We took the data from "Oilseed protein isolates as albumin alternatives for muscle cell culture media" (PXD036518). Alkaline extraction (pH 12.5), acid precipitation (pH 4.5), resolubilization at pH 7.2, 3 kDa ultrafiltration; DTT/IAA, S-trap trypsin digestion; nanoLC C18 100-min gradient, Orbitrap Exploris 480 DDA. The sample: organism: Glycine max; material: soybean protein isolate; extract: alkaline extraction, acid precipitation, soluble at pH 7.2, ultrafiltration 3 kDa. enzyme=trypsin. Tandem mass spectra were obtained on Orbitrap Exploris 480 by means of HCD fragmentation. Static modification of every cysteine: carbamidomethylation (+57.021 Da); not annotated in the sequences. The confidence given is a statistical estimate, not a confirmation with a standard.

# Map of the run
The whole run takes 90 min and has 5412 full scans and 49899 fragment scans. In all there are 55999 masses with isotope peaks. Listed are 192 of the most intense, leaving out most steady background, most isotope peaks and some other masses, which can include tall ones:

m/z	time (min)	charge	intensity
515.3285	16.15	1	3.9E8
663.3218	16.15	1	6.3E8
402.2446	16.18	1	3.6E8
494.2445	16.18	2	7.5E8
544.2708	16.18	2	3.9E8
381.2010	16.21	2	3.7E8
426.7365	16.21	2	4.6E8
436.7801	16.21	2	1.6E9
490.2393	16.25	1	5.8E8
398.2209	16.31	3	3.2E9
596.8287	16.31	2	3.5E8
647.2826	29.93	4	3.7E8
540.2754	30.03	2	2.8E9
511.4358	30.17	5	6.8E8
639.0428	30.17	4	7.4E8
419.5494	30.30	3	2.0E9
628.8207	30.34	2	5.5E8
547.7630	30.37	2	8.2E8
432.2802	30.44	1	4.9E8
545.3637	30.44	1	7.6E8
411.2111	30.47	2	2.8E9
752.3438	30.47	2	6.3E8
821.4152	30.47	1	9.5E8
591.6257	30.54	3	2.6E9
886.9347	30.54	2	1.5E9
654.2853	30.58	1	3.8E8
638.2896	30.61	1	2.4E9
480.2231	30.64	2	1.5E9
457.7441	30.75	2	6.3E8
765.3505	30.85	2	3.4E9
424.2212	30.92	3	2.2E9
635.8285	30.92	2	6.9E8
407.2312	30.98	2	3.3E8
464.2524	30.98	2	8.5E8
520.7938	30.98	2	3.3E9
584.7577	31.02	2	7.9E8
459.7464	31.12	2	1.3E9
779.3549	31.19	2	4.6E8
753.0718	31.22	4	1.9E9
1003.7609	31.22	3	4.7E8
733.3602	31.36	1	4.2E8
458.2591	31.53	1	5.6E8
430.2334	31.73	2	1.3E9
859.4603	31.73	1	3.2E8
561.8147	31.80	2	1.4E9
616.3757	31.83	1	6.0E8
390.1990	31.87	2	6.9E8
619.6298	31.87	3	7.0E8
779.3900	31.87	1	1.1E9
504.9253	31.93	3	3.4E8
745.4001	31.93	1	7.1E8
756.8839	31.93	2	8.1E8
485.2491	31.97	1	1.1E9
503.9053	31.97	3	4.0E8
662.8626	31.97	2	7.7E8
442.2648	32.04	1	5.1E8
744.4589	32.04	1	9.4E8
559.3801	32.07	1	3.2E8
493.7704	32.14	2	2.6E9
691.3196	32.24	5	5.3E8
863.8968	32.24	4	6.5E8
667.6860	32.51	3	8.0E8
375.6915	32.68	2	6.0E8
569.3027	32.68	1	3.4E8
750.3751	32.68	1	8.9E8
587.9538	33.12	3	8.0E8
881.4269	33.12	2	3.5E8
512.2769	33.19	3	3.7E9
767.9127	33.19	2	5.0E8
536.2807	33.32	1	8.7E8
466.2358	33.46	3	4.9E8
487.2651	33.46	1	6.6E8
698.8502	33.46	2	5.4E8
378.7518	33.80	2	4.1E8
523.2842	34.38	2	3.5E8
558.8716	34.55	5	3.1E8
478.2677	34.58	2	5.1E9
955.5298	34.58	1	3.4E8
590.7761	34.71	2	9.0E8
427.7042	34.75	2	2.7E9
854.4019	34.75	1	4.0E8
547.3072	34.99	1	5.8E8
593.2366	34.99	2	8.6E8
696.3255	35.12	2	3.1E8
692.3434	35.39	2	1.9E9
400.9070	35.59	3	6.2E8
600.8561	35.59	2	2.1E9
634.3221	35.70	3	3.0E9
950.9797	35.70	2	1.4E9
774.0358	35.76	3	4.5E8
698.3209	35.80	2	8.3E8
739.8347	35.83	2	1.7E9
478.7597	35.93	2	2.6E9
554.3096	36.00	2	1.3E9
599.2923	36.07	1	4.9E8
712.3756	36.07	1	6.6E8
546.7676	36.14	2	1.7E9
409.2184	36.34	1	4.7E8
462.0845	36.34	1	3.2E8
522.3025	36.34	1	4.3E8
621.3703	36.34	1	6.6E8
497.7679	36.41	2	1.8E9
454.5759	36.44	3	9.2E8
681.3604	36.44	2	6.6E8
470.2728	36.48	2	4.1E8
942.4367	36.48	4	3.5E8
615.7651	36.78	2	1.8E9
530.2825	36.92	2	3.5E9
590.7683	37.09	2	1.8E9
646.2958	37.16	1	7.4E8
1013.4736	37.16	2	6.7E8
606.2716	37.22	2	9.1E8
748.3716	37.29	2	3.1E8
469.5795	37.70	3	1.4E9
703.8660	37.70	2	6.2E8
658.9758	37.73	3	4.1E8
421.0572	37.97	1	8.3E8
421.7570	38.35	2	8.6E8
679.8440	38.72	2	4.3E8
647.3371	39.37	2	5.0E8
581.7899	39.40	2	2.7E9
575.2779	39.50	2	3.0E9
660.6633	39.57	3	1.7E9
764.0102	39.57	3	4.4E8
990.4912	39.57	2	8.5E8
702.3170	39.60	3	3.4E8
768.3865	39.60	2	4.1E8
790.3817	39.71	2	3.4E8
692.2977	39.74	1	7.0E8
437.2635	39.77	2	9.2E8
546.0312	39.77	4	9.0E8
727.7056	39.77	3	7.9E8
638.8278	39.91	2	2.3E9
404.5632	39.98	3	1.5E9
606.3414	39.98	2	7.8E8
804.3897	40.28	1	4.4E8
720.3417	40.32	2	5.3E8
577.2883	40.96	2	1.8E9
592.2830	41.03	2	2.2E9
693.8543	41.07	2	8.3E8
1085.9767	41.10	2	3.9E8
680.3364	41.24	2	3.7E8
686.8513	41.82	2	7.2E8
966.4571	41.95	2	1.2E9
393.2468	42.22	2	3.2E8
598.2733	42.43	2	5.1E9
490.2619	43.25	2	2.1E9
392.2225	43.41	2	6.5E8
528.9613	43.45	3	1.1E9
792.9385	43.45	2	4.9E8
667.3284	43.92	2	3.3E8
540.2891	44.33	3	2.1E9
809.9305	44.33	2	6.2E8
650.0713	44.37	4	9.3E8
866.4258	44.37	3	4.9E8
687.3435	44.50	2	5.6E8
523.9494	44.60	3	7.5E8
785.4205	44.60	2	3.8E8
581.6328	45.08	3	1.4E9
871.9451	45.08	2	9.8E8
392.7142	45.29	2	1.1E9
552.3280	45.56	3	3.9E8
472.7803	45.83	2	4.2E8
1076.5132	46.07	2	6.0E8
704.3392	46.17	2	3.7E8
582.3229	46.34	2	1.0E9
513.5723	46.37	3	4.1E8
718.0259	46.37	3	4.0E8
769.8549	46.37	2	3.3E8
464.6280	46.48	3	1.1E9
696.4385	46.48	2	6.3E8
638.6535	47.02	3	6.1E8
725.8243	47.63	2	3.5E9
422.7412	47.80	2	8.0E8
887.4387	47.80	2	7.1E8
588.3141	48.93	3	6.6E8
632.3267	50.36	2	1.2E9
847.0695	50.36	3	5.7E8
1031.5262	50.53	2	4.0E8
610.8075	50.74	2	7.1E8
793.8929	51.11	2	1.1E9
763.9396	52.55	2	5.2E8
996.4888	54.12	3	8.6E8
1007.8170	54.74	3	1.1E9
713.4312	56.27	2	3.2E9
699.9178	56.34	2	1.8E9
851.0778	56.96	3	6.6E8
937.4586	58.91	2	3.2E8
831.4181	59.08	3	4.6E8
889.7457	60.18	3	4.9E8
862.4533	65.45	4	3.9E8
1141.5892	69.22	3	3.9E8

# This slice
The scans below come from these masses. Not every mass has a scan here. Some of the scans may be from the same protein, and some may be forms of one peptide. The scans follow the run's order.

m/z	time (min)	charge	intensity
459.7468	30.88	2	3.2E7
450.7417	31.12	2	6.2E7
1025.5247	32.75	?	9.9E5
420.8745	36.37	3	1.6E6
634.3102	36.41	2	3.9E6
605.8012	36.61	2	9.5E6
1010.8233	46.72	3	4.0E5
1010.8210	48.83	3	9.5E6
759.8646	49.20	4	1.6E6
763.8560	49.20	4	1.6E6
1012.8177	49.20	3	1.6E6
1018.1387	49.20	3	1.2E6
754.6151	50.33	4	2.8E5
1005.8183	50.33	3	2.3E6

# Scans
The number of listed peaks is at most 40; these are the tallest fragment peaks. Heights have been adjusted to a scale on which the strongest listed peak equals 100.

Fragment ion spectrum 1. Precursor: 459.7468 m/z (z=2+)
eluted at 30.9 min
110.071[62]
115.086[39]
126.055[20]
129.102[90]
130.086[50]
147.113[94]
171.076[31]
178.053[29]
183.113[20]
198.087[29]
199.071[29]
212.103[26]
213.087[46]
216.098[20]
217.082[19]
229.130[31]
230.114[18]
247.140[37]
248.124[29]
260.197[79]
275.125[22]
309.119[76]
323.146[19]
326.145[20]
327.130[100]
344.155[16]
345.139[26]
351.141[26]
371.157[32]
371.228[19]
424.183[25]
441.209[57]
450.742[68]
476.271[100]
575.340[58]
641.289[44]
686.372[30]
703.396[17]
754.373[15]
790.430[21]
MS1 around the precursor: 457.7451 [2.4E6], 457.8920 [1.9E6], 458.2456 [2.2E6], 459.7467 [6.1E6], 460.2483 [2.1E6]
Rank 1: QSQVSELK
Probability: 99%
Ions assigned:
129.102,y_1-H2O
130.086,y_1-NH3
147.113,y_1
198.087,b_2-H2O
199.071,b_2-NH3
216.098,b_2
217.082,internal SE
260.197,y_2
326.145,b_3-H2O
327.130,b_3-NH3
344.155,b_3
371.228,y_3-H2O
450.742,precursor-H2O++
476.271,y_4
575.340,y_5
641.289,b_6-H2O
686.372,y_6-NH3
703.396,y_6
754.373,b_7-H2O
790.430,y_7

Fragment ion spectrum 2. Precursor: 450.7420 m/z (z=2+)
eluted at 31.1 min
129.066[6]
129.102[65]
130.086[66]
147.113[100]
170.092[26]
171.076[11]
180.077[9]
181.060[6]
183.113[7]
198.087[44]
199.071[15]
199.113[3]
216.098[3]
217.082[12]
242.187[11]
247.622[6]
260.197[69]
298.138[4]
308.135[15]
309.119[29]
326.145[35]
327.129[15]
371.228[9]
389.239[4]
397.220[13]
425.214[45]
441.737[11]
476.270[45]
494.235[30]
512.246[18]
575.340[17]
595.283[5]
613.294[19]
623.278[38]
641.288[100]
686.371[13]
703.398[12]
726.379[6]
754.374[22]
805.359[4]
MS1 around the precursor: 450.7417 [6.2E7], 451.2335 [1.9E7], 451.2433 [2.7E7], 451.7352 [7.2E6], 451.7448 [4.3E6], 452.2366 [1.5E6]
Relative to scan 1, this peptide measures about 18.01 Da lighter. Shared peaks include that scan's y_1, y_2, y_4, y_5 and y_6. Moved by the same mass: that scan's b_2 to 198.087, b_3 to 326.145.
Rank 1: QS[-18.0106]QVSELK
Probability: 90%
Ions assigned:
129.102,y_1-H2O
130.086,y_1-NH3
147.113,y_1
170.092,a_2
180.077,b_2-H2O
181.060,b_2-NH3
198.087,b_2
199.071,internal SE-H2O
217.082,internal SE
242.187,y_2-H2O
260.197,y_2
308.135,b_3-H2O
309.119,b_3-NH3
326.145,b_3
371.228,y_3-H2O
389.239,y_3
397.220,a_4
425.214,b_4
441.737,precursor-H2O++
476.270,y_4
494.235,b_5-H2O
512.246,b_5
575.340,y_5
613.294,a_6
623.278,b_6-H2O
641.288,b_6
686.371,y_6-NH3
703.398,y_6
726.379,a_7
754.374,b_7

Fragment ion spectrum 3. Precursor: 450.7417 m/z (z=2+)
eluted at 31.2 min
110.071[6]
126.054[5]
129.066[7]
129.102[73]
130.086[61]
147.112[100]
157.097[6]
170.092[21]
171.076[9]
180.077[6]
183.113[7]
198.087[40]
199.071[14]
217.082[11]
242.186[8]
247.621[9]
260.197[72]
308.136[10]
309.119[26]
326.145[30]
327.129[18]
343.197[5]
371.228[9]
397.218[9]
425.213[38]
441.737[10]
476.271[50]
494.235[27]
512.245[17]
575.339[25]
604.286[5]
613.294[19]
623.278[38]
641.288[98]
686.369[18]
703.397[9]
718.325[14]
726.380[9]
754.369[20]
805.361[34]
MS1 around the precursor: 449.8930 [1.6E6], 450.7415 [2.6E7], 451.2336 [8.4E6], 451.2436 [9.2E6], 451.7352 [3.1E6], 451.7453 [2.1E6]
The same precursor as scan 2 and at about the same time. The peaks in common include that scan's b_5, b_6, b_7, y_1, y_2, y_4, y_5 and y_6.
Rank 1: QS[-18.0106]QVSELK
Probability: 90%
Ions assigned:
129.102,y_1-H2O
130.086,y_1-NH3
147.112,y_1
170.092,a_2
180.077,b_2-H2O
198.087,b_2
199.071,internal SE-H2O
217.082,internal SE
242.186,y_2-H2O
260.197,y_2
308.136,b_3-H2O
309.119,b_3-NH3
326.145,b_3
343.197,y_6-H2O++
371.228,y_3-H2O
397.218,a_4
425.213,b_4
441.737,precursor-H2O++
476.271,y_4
494.235,b_5-H2O
512.245,b_5
575.339,y_5
613.294,a_6
623.278,b_6-H2O
641.288,b_6
686.369,y_6-NH3
703.397,y_6
726.380,a_7
754.369,b_7

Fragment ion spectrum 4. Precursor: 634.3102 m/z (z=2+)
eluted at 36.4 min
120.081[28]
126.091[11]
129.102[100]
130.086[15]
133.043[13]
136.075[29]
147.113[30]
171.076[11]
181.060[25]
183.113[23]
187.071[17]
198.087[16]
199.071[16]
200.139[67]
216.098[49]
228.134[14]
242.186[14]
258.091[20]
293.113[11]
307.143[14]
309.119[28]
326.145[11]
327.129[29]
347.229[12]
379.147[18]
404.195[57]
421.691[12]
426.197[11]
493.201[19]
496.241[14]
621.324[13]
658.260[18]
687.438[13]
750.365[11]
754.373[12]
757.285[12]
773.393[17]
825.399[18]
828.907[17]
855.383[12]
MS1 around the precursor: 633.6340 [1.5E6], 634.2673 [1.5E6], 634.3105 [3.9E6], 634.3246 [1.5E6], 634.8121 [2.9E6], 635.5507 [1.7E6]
Compared with scan 1, this peptide measures about 349.13 Da heavier. Recurring here: that scan's b_2. Shifted by that mass: scan 1's y_1 to 496.241 (y_4 here), y_4 to 825.399 (y_7 here).
Rank 1: QSQVSELKYEG
Probability: 90%
Ions assigned:
136.075,imm Y
187.071,y_2-H2O
198.087,b_2-H2O
199.071,b_2-NH3
216.098,b_2
326.145,b_3-H2O
327.129,b_3-NH3
404.195,y_7-H2O++
426.197,b_4-NH3
496.241,y_4
754.373,b_7-H2O
825.399,y_7

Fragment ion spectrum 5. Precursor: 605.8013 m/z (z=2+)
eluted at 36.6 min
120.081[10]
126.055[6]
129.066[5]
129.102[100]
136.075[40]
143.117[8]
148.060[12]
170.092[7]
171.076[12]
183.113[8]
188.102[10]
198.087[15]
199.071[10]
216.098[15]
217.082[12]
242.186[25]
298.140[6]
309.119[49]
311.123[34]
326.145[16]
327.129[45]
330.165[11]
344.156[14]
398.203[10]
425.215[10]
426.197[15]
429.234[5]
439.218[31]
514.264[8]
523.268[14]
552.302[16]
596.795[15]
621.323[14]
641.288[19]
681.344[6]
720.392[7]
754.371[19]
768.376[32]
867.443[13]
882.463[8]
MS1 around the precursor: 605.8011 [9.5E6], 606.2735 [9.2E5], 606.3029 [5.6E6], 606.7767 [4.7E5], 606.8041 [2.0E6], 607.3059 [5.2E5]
Compared with scan 4, this peptide measures about 57.02 Da lighter. Shared peaks include that scan's b_2. Moved by the same mass: scan 4's y_4 to 439.218 (y_3 here), y_7 to 768.376 (y_6 here).
Rank 1: QSQVSELKYE
Probability: 99%
Ions assigned:
136.075,imm Y
148.060,y_1
188.102,a_2
198.087,b_2-H2O
199.071,b_2-NH3
216.098,b_2
217.082,internal SE
242.186,internal LK
311.123,y_2
326.145,b_3-H2O
327.129,b_3-NH3
330.165,internal SEL
344.156,b_3
425.215,b_4-H2O
426.197,b_4-NH3
429.234,internal VSEL
439.218,y_3
523.268,b_9-H2O++
552.302,y_4
596.795,precursor-H2O++
641.288,b_6-H2O
681.344,y_5
754.371,b_7-H2O
768.376,y_6
867.443,y_7
882.463,b_8-H2O

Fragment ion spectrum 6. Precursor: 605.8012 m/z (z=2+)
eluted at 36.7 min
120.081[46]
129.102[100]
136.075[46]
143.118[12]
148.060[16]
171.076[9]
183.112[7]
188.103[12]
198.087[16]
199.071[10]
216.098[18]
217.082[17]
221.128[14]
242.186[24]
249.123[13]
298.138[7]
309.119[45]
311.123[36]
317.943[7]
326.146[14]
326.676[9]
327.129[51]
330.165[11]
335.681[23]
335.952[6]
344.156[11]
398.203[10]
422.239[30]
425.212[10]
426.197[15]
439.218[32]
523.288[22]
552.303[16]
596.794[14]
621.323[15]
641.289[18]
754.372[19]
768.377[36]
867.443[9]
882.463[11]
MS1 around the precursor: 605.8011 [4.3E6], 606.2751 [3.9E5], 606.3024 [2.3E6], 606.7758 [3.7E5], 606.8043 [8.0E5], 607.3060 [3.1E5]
The same precursor as scan 5 and at about the same time. The peaks in common include that scan's b_2, b_3, y_1, y_2, y_3, y_4, y_6 and y_7.
Rank 1: QSQVSELKYE
Probability: 99%
Ions assigned:
136.075,imm Y
148.060,y_1
188.103,a_2
198.087,b_2-H2O
199.071,b_2-NH3
216.098,b_2
217.082,internal SE
242.186,internal LK
311.123,y_2
326.146,b_3-H2O
327.129,b_3-NH3
330.165,internal SEL
344.156,b_3
425.212,b_4-H2O
426.197,b_4-NH3
439.218,y_3
552.303,y_4
596.794,precursor-H2O++
641.289,b_6-H2O
754.372,b_7-H2O
768.377,y_6
867.443,y_7
882.463,b_8-H2O

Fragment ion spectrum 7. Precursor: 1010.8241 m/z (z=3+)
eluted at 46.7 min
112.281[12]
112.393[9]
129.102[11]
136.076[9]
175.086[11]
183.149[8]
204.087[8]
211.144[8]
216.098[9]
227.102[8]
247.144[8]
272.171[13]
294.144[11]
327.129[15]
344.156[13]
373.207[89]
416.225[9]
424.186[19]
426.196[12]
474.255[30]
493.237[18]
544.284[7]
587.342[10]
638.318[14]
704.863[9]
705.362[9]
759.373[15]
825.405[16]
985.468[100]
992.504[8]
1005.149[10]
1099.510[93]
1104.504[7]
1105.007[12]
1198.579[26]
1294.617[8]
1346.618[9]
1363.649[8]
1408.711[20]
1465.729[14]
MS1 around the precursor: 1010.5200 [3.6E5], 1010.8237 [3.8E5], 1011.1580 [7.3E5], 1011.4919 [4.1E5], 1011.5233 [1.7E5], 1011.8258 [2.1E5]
Rank 1: QSQVSELKYEGNW[+15.9949]GPLVNPESQQGSPR
Probability: 90%
Ions assigned:
136.076,imm Y
183.149,internal PL-CO
211.144,internal PL
216.098,b_2
227.102,internal PE
272.171,y_2
327.129,b_3-NH3
344.156,b_3
416.225,y_4
426.196,b_4-NH3
493.237,y_9++
544.284,y_5
704.863,y_13++
705.362,y_13++ iso1
759.373,y_7
825.405,y_15-H2O++
985.468,y_9
1005.149,precursor-NH3+++
1099.510,y_10
1198.579,y_11
1294.617,y_23++
1346.618,b_12-NH3
1363.649,b_12
1408.711,y_13
1465.729,y_14

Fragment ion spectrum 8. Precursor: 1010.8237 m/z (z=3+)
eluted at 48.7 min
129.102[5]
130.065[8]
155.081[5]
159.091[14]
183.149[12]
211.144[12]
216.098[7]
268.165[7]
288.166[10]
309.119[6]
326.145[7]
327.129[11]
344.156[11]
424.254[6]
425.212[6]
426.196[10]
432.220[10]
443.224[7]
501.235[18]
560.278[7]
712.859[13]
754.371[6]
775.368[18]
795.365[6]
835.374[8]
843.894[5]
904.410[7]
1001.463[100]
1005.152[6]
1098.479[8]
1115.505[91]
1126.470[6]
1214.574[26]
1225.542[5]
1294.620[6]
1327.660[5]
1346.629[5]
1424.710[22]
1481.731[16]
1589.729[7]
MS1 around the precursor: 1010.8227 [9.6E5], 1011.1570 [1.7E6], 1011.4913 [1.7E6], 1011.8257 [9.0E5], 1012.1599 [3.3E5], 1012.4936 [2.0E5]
Same precursor as scan 7, but 2 min later. A modification may sit on another residue here, which would move the fragments between the two sites. Recurring here: scan 7's b_2, b_3 and y_23++.
Rank 1: QSQVSELKYEGNWGPLVNPESQQGSP[+15.9949]R
Probability: 75%
Ions assigned:
155.081,internal GP
159.091,imm W
183.149,internal PL-CO
211.144,internal PL
216.098,b_2
268.165,internal GPL
288.166,y_2
326.145,b_3-H2O
327.129,b_3-NH3
344.156,b_3
424.254,internal PLVN
425.212,b_4-H2O
426.196,b_4-NH3
432.220,y_4
443.224,b_4
501.235,y_9++
560.278,y_5
712.859,y_13++
754.371,b_7-H2O
775.368,y_7
795.365,b_14-NH3++
843.894,b_15-NH3++
904.410,y_8
1001.463,y_9
1005.152,precursor-NH3+++
1098.479,y_10-NH3
1115.505,y_10
1214.574,y_11
1294.620,y_23++
1327.660,y_12
1346.629,b_12-NH3
1424.710,y_13
1481.731,y_14
1589.729,b_14-NH3

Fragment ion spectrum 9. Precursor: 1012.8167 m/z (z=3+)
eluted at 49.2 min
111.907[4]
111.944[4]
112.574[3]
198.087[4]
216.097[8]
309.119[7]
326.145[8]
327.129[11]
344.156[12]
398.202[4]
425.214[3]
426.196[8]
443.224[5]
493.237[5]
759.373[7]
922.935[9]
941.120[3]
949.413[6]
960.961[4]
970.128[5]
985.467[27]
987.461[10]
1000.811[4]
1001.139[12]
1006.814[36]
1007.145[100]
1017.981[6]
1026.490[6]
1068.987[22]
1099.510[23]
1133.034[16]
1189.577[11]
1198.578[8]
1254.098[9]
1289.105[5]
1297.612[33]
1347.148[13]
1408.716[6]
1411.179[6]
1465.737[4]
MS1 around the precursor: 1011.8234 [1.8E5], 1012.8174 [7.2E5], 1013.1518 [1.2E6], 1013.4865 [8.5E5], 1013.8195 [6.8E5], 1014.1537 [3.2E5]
Against scan 7, this peptide measures about 5.98 Da heavier. The peaks in common include that scan's b_3, y_7, y_9, y_9++, y_10, y_11, y_13 and y_14. Shifted by that mass, divided by the ion's charge: scan 7's y_23++ to 1297.612.
Rank 1: QSQVSELKYEGNWGPLVNPESQQGSPR + a sodium ion in place of a proton (+21.982 Da) (site open)
Probability: 90%
Ions assigned:
198.087,b_2-H2O
216.097,b_2
326.145,b_3-H2O
327.129,b_3-NH3
344.156,b_3
425.214,b_4-H2O
426.196,b_4-NH3
443.224,b_4
493.237,y_9++
759.373,y_7
941.120,y_25+++
960.961,b_17-NH3++
970.128,y_26+++
985.467,y_9
987.461,y_18++
1006.814,precursor-H2O+++
1007.145,precursor-NH3+++
1017.981,b_18-NH3++
1026.490,b_18++
1068.987,y_19++
1099.510,y_10
1133.034,y_20++
1189.577,y_21++
1198.578,y_11
1254.098,y_22++
1289.105,y_23-NH3++
1297.612,y_23++
1347.148,y_24++
1408.716,y_13
1411.179,y_25++
1465.737,y_14

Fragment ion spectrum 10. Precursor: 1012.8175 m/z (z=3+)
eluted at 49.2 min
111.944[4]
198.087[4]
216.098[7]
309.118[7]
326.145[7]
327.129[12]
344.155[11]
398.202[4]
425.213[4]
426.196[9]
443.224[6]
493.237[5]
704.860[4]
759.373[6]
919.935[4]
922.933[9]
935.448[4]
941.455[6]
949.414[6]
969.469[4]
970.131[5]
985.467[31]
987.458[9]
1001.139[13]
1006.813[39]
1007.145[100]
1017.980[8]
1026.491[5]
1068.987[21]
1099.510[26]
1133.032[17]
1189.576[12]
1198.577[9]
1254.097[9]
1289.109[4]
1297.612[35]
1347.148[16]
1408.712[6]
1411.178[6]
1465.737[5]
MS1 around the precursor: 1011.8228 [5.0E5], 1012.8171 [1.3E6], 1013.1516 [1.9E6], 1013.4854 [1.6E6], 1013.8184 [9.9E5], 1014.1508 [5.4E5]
The same precursor as scan 9 and at about the same time. Recurring here: that scan's y_19++, y_20++, y_21++, y_22++, y_23++, y_24++, y_25++ and y_26+++.
Rank 1: QSQVSELKYEGNWGPLVNPESQQGSPR with a sodium ion in place of a proton (+21.982 Da) (unlocalised)
Probability: 90%
Ions assigned:
198.087,b_2-H2O
216.098,b_2
326.145,b_3-H2O
327.129,b_3-NH3
344.155,b_3
425.213,b_4-H2O
426.196,b_4-NH3
443.224,b_4
493.237,y_9++
704.860,y_13++
759.373,y_7
919.935,b_16++
969.469,b_17++
970.131,y_26+++
985.467,y_9
987.458,y_18++
1006.813,precursor-H2O+++
1007.145,precursor-NH3+++
1017.980,b_18-NH3++
1026.491,b_18++
1068.987,y_19++
1099.510,y_10
1133.032,y_20++
1189.576,y_21++
1198.577,y_11
1254.097,y_22++
1289.109,y_23-NH3++
1297.612,y_23++
1347.148,y_24++
1408.712,y_13
1411.178,y_25++
1465.737,y_14

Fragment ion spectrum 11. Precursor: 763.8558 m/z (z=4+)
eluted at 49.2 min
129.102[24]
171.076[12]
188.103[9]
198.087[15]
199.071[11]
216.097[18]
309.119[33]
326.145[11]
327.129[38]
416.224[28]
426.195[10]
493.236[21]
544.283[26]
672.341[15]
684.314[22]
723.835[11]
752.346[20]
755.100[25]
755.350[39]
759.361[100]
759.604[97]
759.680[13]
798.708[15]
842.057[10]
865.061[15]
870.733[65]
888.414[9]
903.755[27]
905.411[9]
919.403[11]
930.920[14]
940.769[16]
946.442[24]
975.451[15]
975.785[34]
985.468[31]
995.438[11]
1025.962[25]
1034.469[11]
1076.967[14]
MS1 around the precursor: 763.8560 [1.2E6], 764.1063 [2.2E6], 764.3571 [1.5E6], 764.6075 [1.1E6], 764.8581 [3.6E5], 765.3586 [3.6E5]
Rank 1: no peptide assigned

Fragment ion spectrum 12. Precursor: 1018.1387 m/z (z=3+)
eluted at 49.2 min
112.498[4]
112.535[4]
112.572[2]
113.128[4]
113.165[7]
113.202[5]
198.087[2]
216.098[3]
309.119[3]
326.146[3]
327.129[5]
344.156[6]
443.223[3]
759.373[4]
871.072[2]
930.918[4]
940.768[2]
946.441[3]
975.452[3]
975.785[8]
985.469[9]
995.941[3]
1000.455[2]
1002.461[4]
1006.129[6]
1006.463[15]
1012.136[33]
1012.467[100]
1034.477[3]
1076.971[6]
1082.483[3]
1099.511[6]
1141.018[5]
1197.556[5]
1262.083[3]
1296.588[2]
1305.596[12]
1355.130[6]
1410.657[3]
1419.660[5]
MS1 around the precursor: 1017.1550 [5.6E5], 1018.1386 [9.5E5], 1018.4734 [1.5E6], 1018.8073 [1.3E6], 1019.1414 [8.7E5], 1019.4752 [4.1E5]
Rank 1: QSQVSELKYEGNWGPLVNPESQQGSPR with a calcium ion in place of two protons (+37.947 Da) (unlocalised)
Probability: 40%
Ions assigned:
198.087,b_2-H2O
216.098,b_2
326.146,b_3-H2O
327.129,b_3-NH3
344.156,b_3
443.223,b_4
759.373,y_7
946.441,y_25+++
975.452,y_26+++
975.785,y_26+++ iso1
985.469,y_9
1012.136,precursor-H2O+++
1012.467,precursor-NH3+++
1034.477,b_18++
1076.971,y_19++
1082.483,y_10-NH3
1099.511,y_10
1141.018,y_20++
1197.556,y_21++
1262.083,y_22++
1296.588,y_23-H2O++
1305.596,y_23++
1355.130,y_24++
1410.657,y_25-NH3++

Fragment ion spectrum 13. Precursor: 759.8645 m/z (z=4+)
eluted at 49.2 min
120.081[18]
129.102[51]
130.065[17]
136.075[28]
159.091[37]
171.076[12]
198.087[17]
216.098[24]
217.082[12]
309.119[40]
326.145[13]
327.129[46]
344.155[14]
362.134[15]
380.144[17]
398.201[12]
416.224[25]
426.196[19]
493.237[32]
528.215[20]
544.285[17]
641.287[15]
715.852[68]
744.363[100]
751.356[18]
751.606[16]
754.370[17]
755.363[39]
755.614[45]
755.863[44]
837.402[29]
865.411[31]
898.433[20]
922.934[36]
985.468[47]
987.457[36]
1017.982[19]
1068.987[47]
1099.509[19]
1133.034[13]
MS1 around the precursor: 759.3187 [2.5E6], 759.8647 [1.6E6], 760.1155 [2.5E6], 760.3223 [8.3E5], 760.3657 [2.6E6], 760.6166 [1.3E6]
Rank 1: not identified

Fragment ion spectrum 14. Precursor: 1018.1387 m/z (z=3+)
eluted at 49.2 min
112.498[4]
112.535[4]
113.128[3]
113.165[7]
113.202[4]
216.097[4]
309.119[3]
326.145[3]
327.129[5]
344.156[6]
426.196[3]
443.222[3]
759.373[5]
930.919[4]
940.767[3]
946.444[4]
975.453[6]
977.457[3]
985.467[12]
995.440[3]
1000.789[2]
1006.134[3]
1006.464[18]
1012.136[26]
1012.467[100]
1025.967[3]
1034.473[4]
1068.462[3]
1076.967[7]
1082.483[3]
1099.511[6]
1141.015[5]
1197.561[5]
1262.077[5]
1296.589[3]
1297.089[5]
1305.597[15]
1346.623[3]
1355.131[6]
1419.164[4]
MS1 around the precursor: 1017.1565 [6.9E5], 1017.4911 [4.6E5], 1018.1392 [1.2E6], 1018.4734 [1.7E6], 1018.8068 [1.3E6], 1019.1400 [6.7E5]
Rank 1: QSQVSELKYEGNWGPLVNPESQQGSPR plus a calcium ion in place of two protons (+37.947 Da), site not determined
Probability: 40%
Ions assigned:
216.097,b_2
326.145,b_3-H2O
327.129,b_3-NH3
344.156,b_3
426.196,b_4-NH3
443.222,b_4
759.373,y_7
946.444,y_25+++
975.453,y_26+++
977.457,b_17++
985.467,y_9
995.440,y_18++
1012.136,precursor-H2O+++
1012.467,precursor-NH3+++
1025.967,b_18-NH3++
1034.473,b_18++
1068.462,y_19-NH3++
1076.967,y_19++
1082.483,y_10-NH3
1099.511,y_10
1141.015,y_20++
1197.561,y_21++
1262.077,y_22++
1296.589,y_23-H2O++
1297.089,y_23-NH3++
1305.597,y_23++
1346.623,y_24-NH3++
1355.131,y_24++
1419.164,y_25++

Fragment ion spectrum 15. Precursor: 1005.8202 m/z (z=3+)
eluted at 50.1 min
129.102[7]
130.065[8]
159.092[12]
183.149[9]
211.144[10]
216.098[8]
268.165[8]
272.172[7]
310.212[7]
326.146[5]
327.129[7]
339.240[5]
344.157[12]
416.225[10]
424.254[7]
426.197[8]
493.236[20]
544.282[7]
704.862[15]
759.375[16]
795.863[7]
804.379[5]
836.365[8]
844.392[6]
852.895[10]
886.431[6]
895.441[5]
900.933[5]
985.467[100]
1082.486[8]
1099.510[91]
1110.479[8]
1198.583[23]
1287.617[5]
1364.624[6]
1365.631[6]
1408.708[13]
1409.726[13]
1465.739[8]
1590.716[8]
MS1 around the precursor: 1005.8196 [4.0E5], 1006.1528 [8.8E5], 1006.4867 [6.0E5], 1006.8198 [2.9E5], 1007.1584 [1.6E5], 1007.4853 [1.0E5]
Relative to scan 7, this peptide measures about 15.01 Da lighter. Recurring here: that scan's y_7, y_9, y_9++, y_10, y_11, y_13, y_13++ and y_14.
Rank 1: QSQVSELKYEGN[+0.9840]WGPLVNPESQQGSPR
Probability: 90%
Ions assigned:
159.092,imm W
183.149,internal PL-CO
211.144,internal PL
216.098,b_2
268.165,internal GPL
272.172,y_2
310.212,internal PLV
326.146,b_3-H2O
327.129,b_3-NH3
344.157,b_3
416.225,y_4
424.254,internal PLVN
426.197,b_4-NH3
493.236,y_9++
544.282,y_5
704.862,y_13++
759.375,y_7
795.863,b_14-NH3++
852.895,b_15++
900.933,b_16-NH3++
985.467,y_9
1082.486,y_10-NH3
1099.510,y_10
1198.583,y_11
1364.624,b_12
1365.631,b_12 iso1
1408.708,y_13
1465.739,y_14
1590.716,b_14-NH3

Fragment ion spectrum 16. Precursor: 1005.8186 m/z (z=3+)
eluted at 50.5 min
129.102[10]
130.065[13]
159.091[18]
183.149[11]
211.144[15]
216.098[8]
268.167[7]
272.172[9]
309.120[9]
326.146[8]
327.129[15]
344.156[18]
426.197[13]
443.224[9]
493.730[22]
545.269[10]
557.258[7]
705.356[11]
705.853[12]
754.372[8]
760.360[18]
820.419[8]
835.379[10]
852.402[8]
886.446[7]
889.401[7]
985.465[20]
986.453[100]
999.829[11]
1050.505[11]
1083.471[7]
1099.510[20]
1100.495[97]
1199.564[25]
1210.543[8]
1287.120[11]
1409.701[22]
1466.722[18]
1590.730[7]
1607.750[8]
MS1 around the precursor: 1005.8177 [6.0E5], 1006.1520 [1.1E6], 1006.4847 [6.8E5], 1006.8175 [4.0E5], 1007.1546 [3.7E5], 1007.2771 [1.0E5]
The same precursor as scan 15 and at about the same time. A modification may sit on another residue here, which would move the fragments between the two sites. Shared peaks include scan 15's b_2, b_3 and y_2.
Rank 1: QSQVSELKYEGNWGPLVNPESQQ[+0.9840]GSPR
Probability: 90%
Not ruled out: QSQVSELKYEGNWGPLVNPESQ[+0.9840]QGSPR, 5%
Positional isomers that this scan does not fully resolve.
Ions assigned, taking the likeliest candidate:
159.091,imm W
183.149,internal PL-CO
211.144,internal PL
216.098,b_2
268.167,internal GPL
272.172,y_2
326.146,b_3-H2O
327.129,b_3-NH3
344.156,b_3
426.197,b_4-NH3
443.224,b_4
493.730,y_9++
545.269,y_5
705.356,y_13++
705.853,y_13++ iso1
754.372,b_7-H2O
760.360,y_7
852.402,b_15++
889.401,y_8
986.453,y_9
1083.471,y_10-NH3
1100.495,y_10
1199.564,y_11
1287.120,y_23++
1409.701,y_13
1466.722,y_14

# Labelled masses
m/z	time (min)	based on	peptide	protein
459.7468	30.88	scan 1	QSQVSELK	GY4
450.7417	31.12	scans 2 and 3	QS[-18.0106]QVSELK	GY4
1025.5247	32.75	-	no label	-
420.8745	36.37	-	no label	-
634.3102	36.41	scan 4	QSQVSELKYEG	GY4
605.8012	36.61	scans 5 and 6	QSQVSELKYE	GY4
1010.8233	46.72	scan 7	QSQVSELKYEGNW[+15.9949]GPLVNPESQQGSPR	GY4
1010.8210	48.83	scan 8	QSQVSELKYEGNWGPLVNPESQQGSP[+15.9949]R (uncertain)	GY4, if the peptide is right
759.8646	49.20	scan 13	no label	-
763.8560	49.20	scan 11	no label	-
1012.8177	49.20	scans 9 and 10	QSQVSELKYEGNWGPLVNPESQQGSPR + a sodium ion in place of a proton (+21.982 Da) (site open)	GY4
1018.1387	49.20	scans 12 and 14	QSQVSELKYEGNWGPLVNPESQQGSPR with a calcium ion in place of two protons (+37.947 Da); the site is not settled (only a guess)	GY4, if the peptide is right
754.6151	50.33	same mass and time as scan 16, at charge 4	QSQVSELKYEGNWGPLVNPESQQ[+0.9840]GSPR (site uncertain)	GY4
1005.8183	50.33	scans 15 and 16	QSQVSELKYEGNWGPLVNPESQQ[+0.9840]GSPR (site uncertain)	GY4

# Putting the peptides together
- Scans 1, 2, 3, 4, 5, 6, 7, 9, 10, 15 and 16: 4 peptides of Glycinin G4 (GY4, P02858). These scans cover residues 533-559 of its 563 residues. Scans 8, 12 and 14 may belong here too.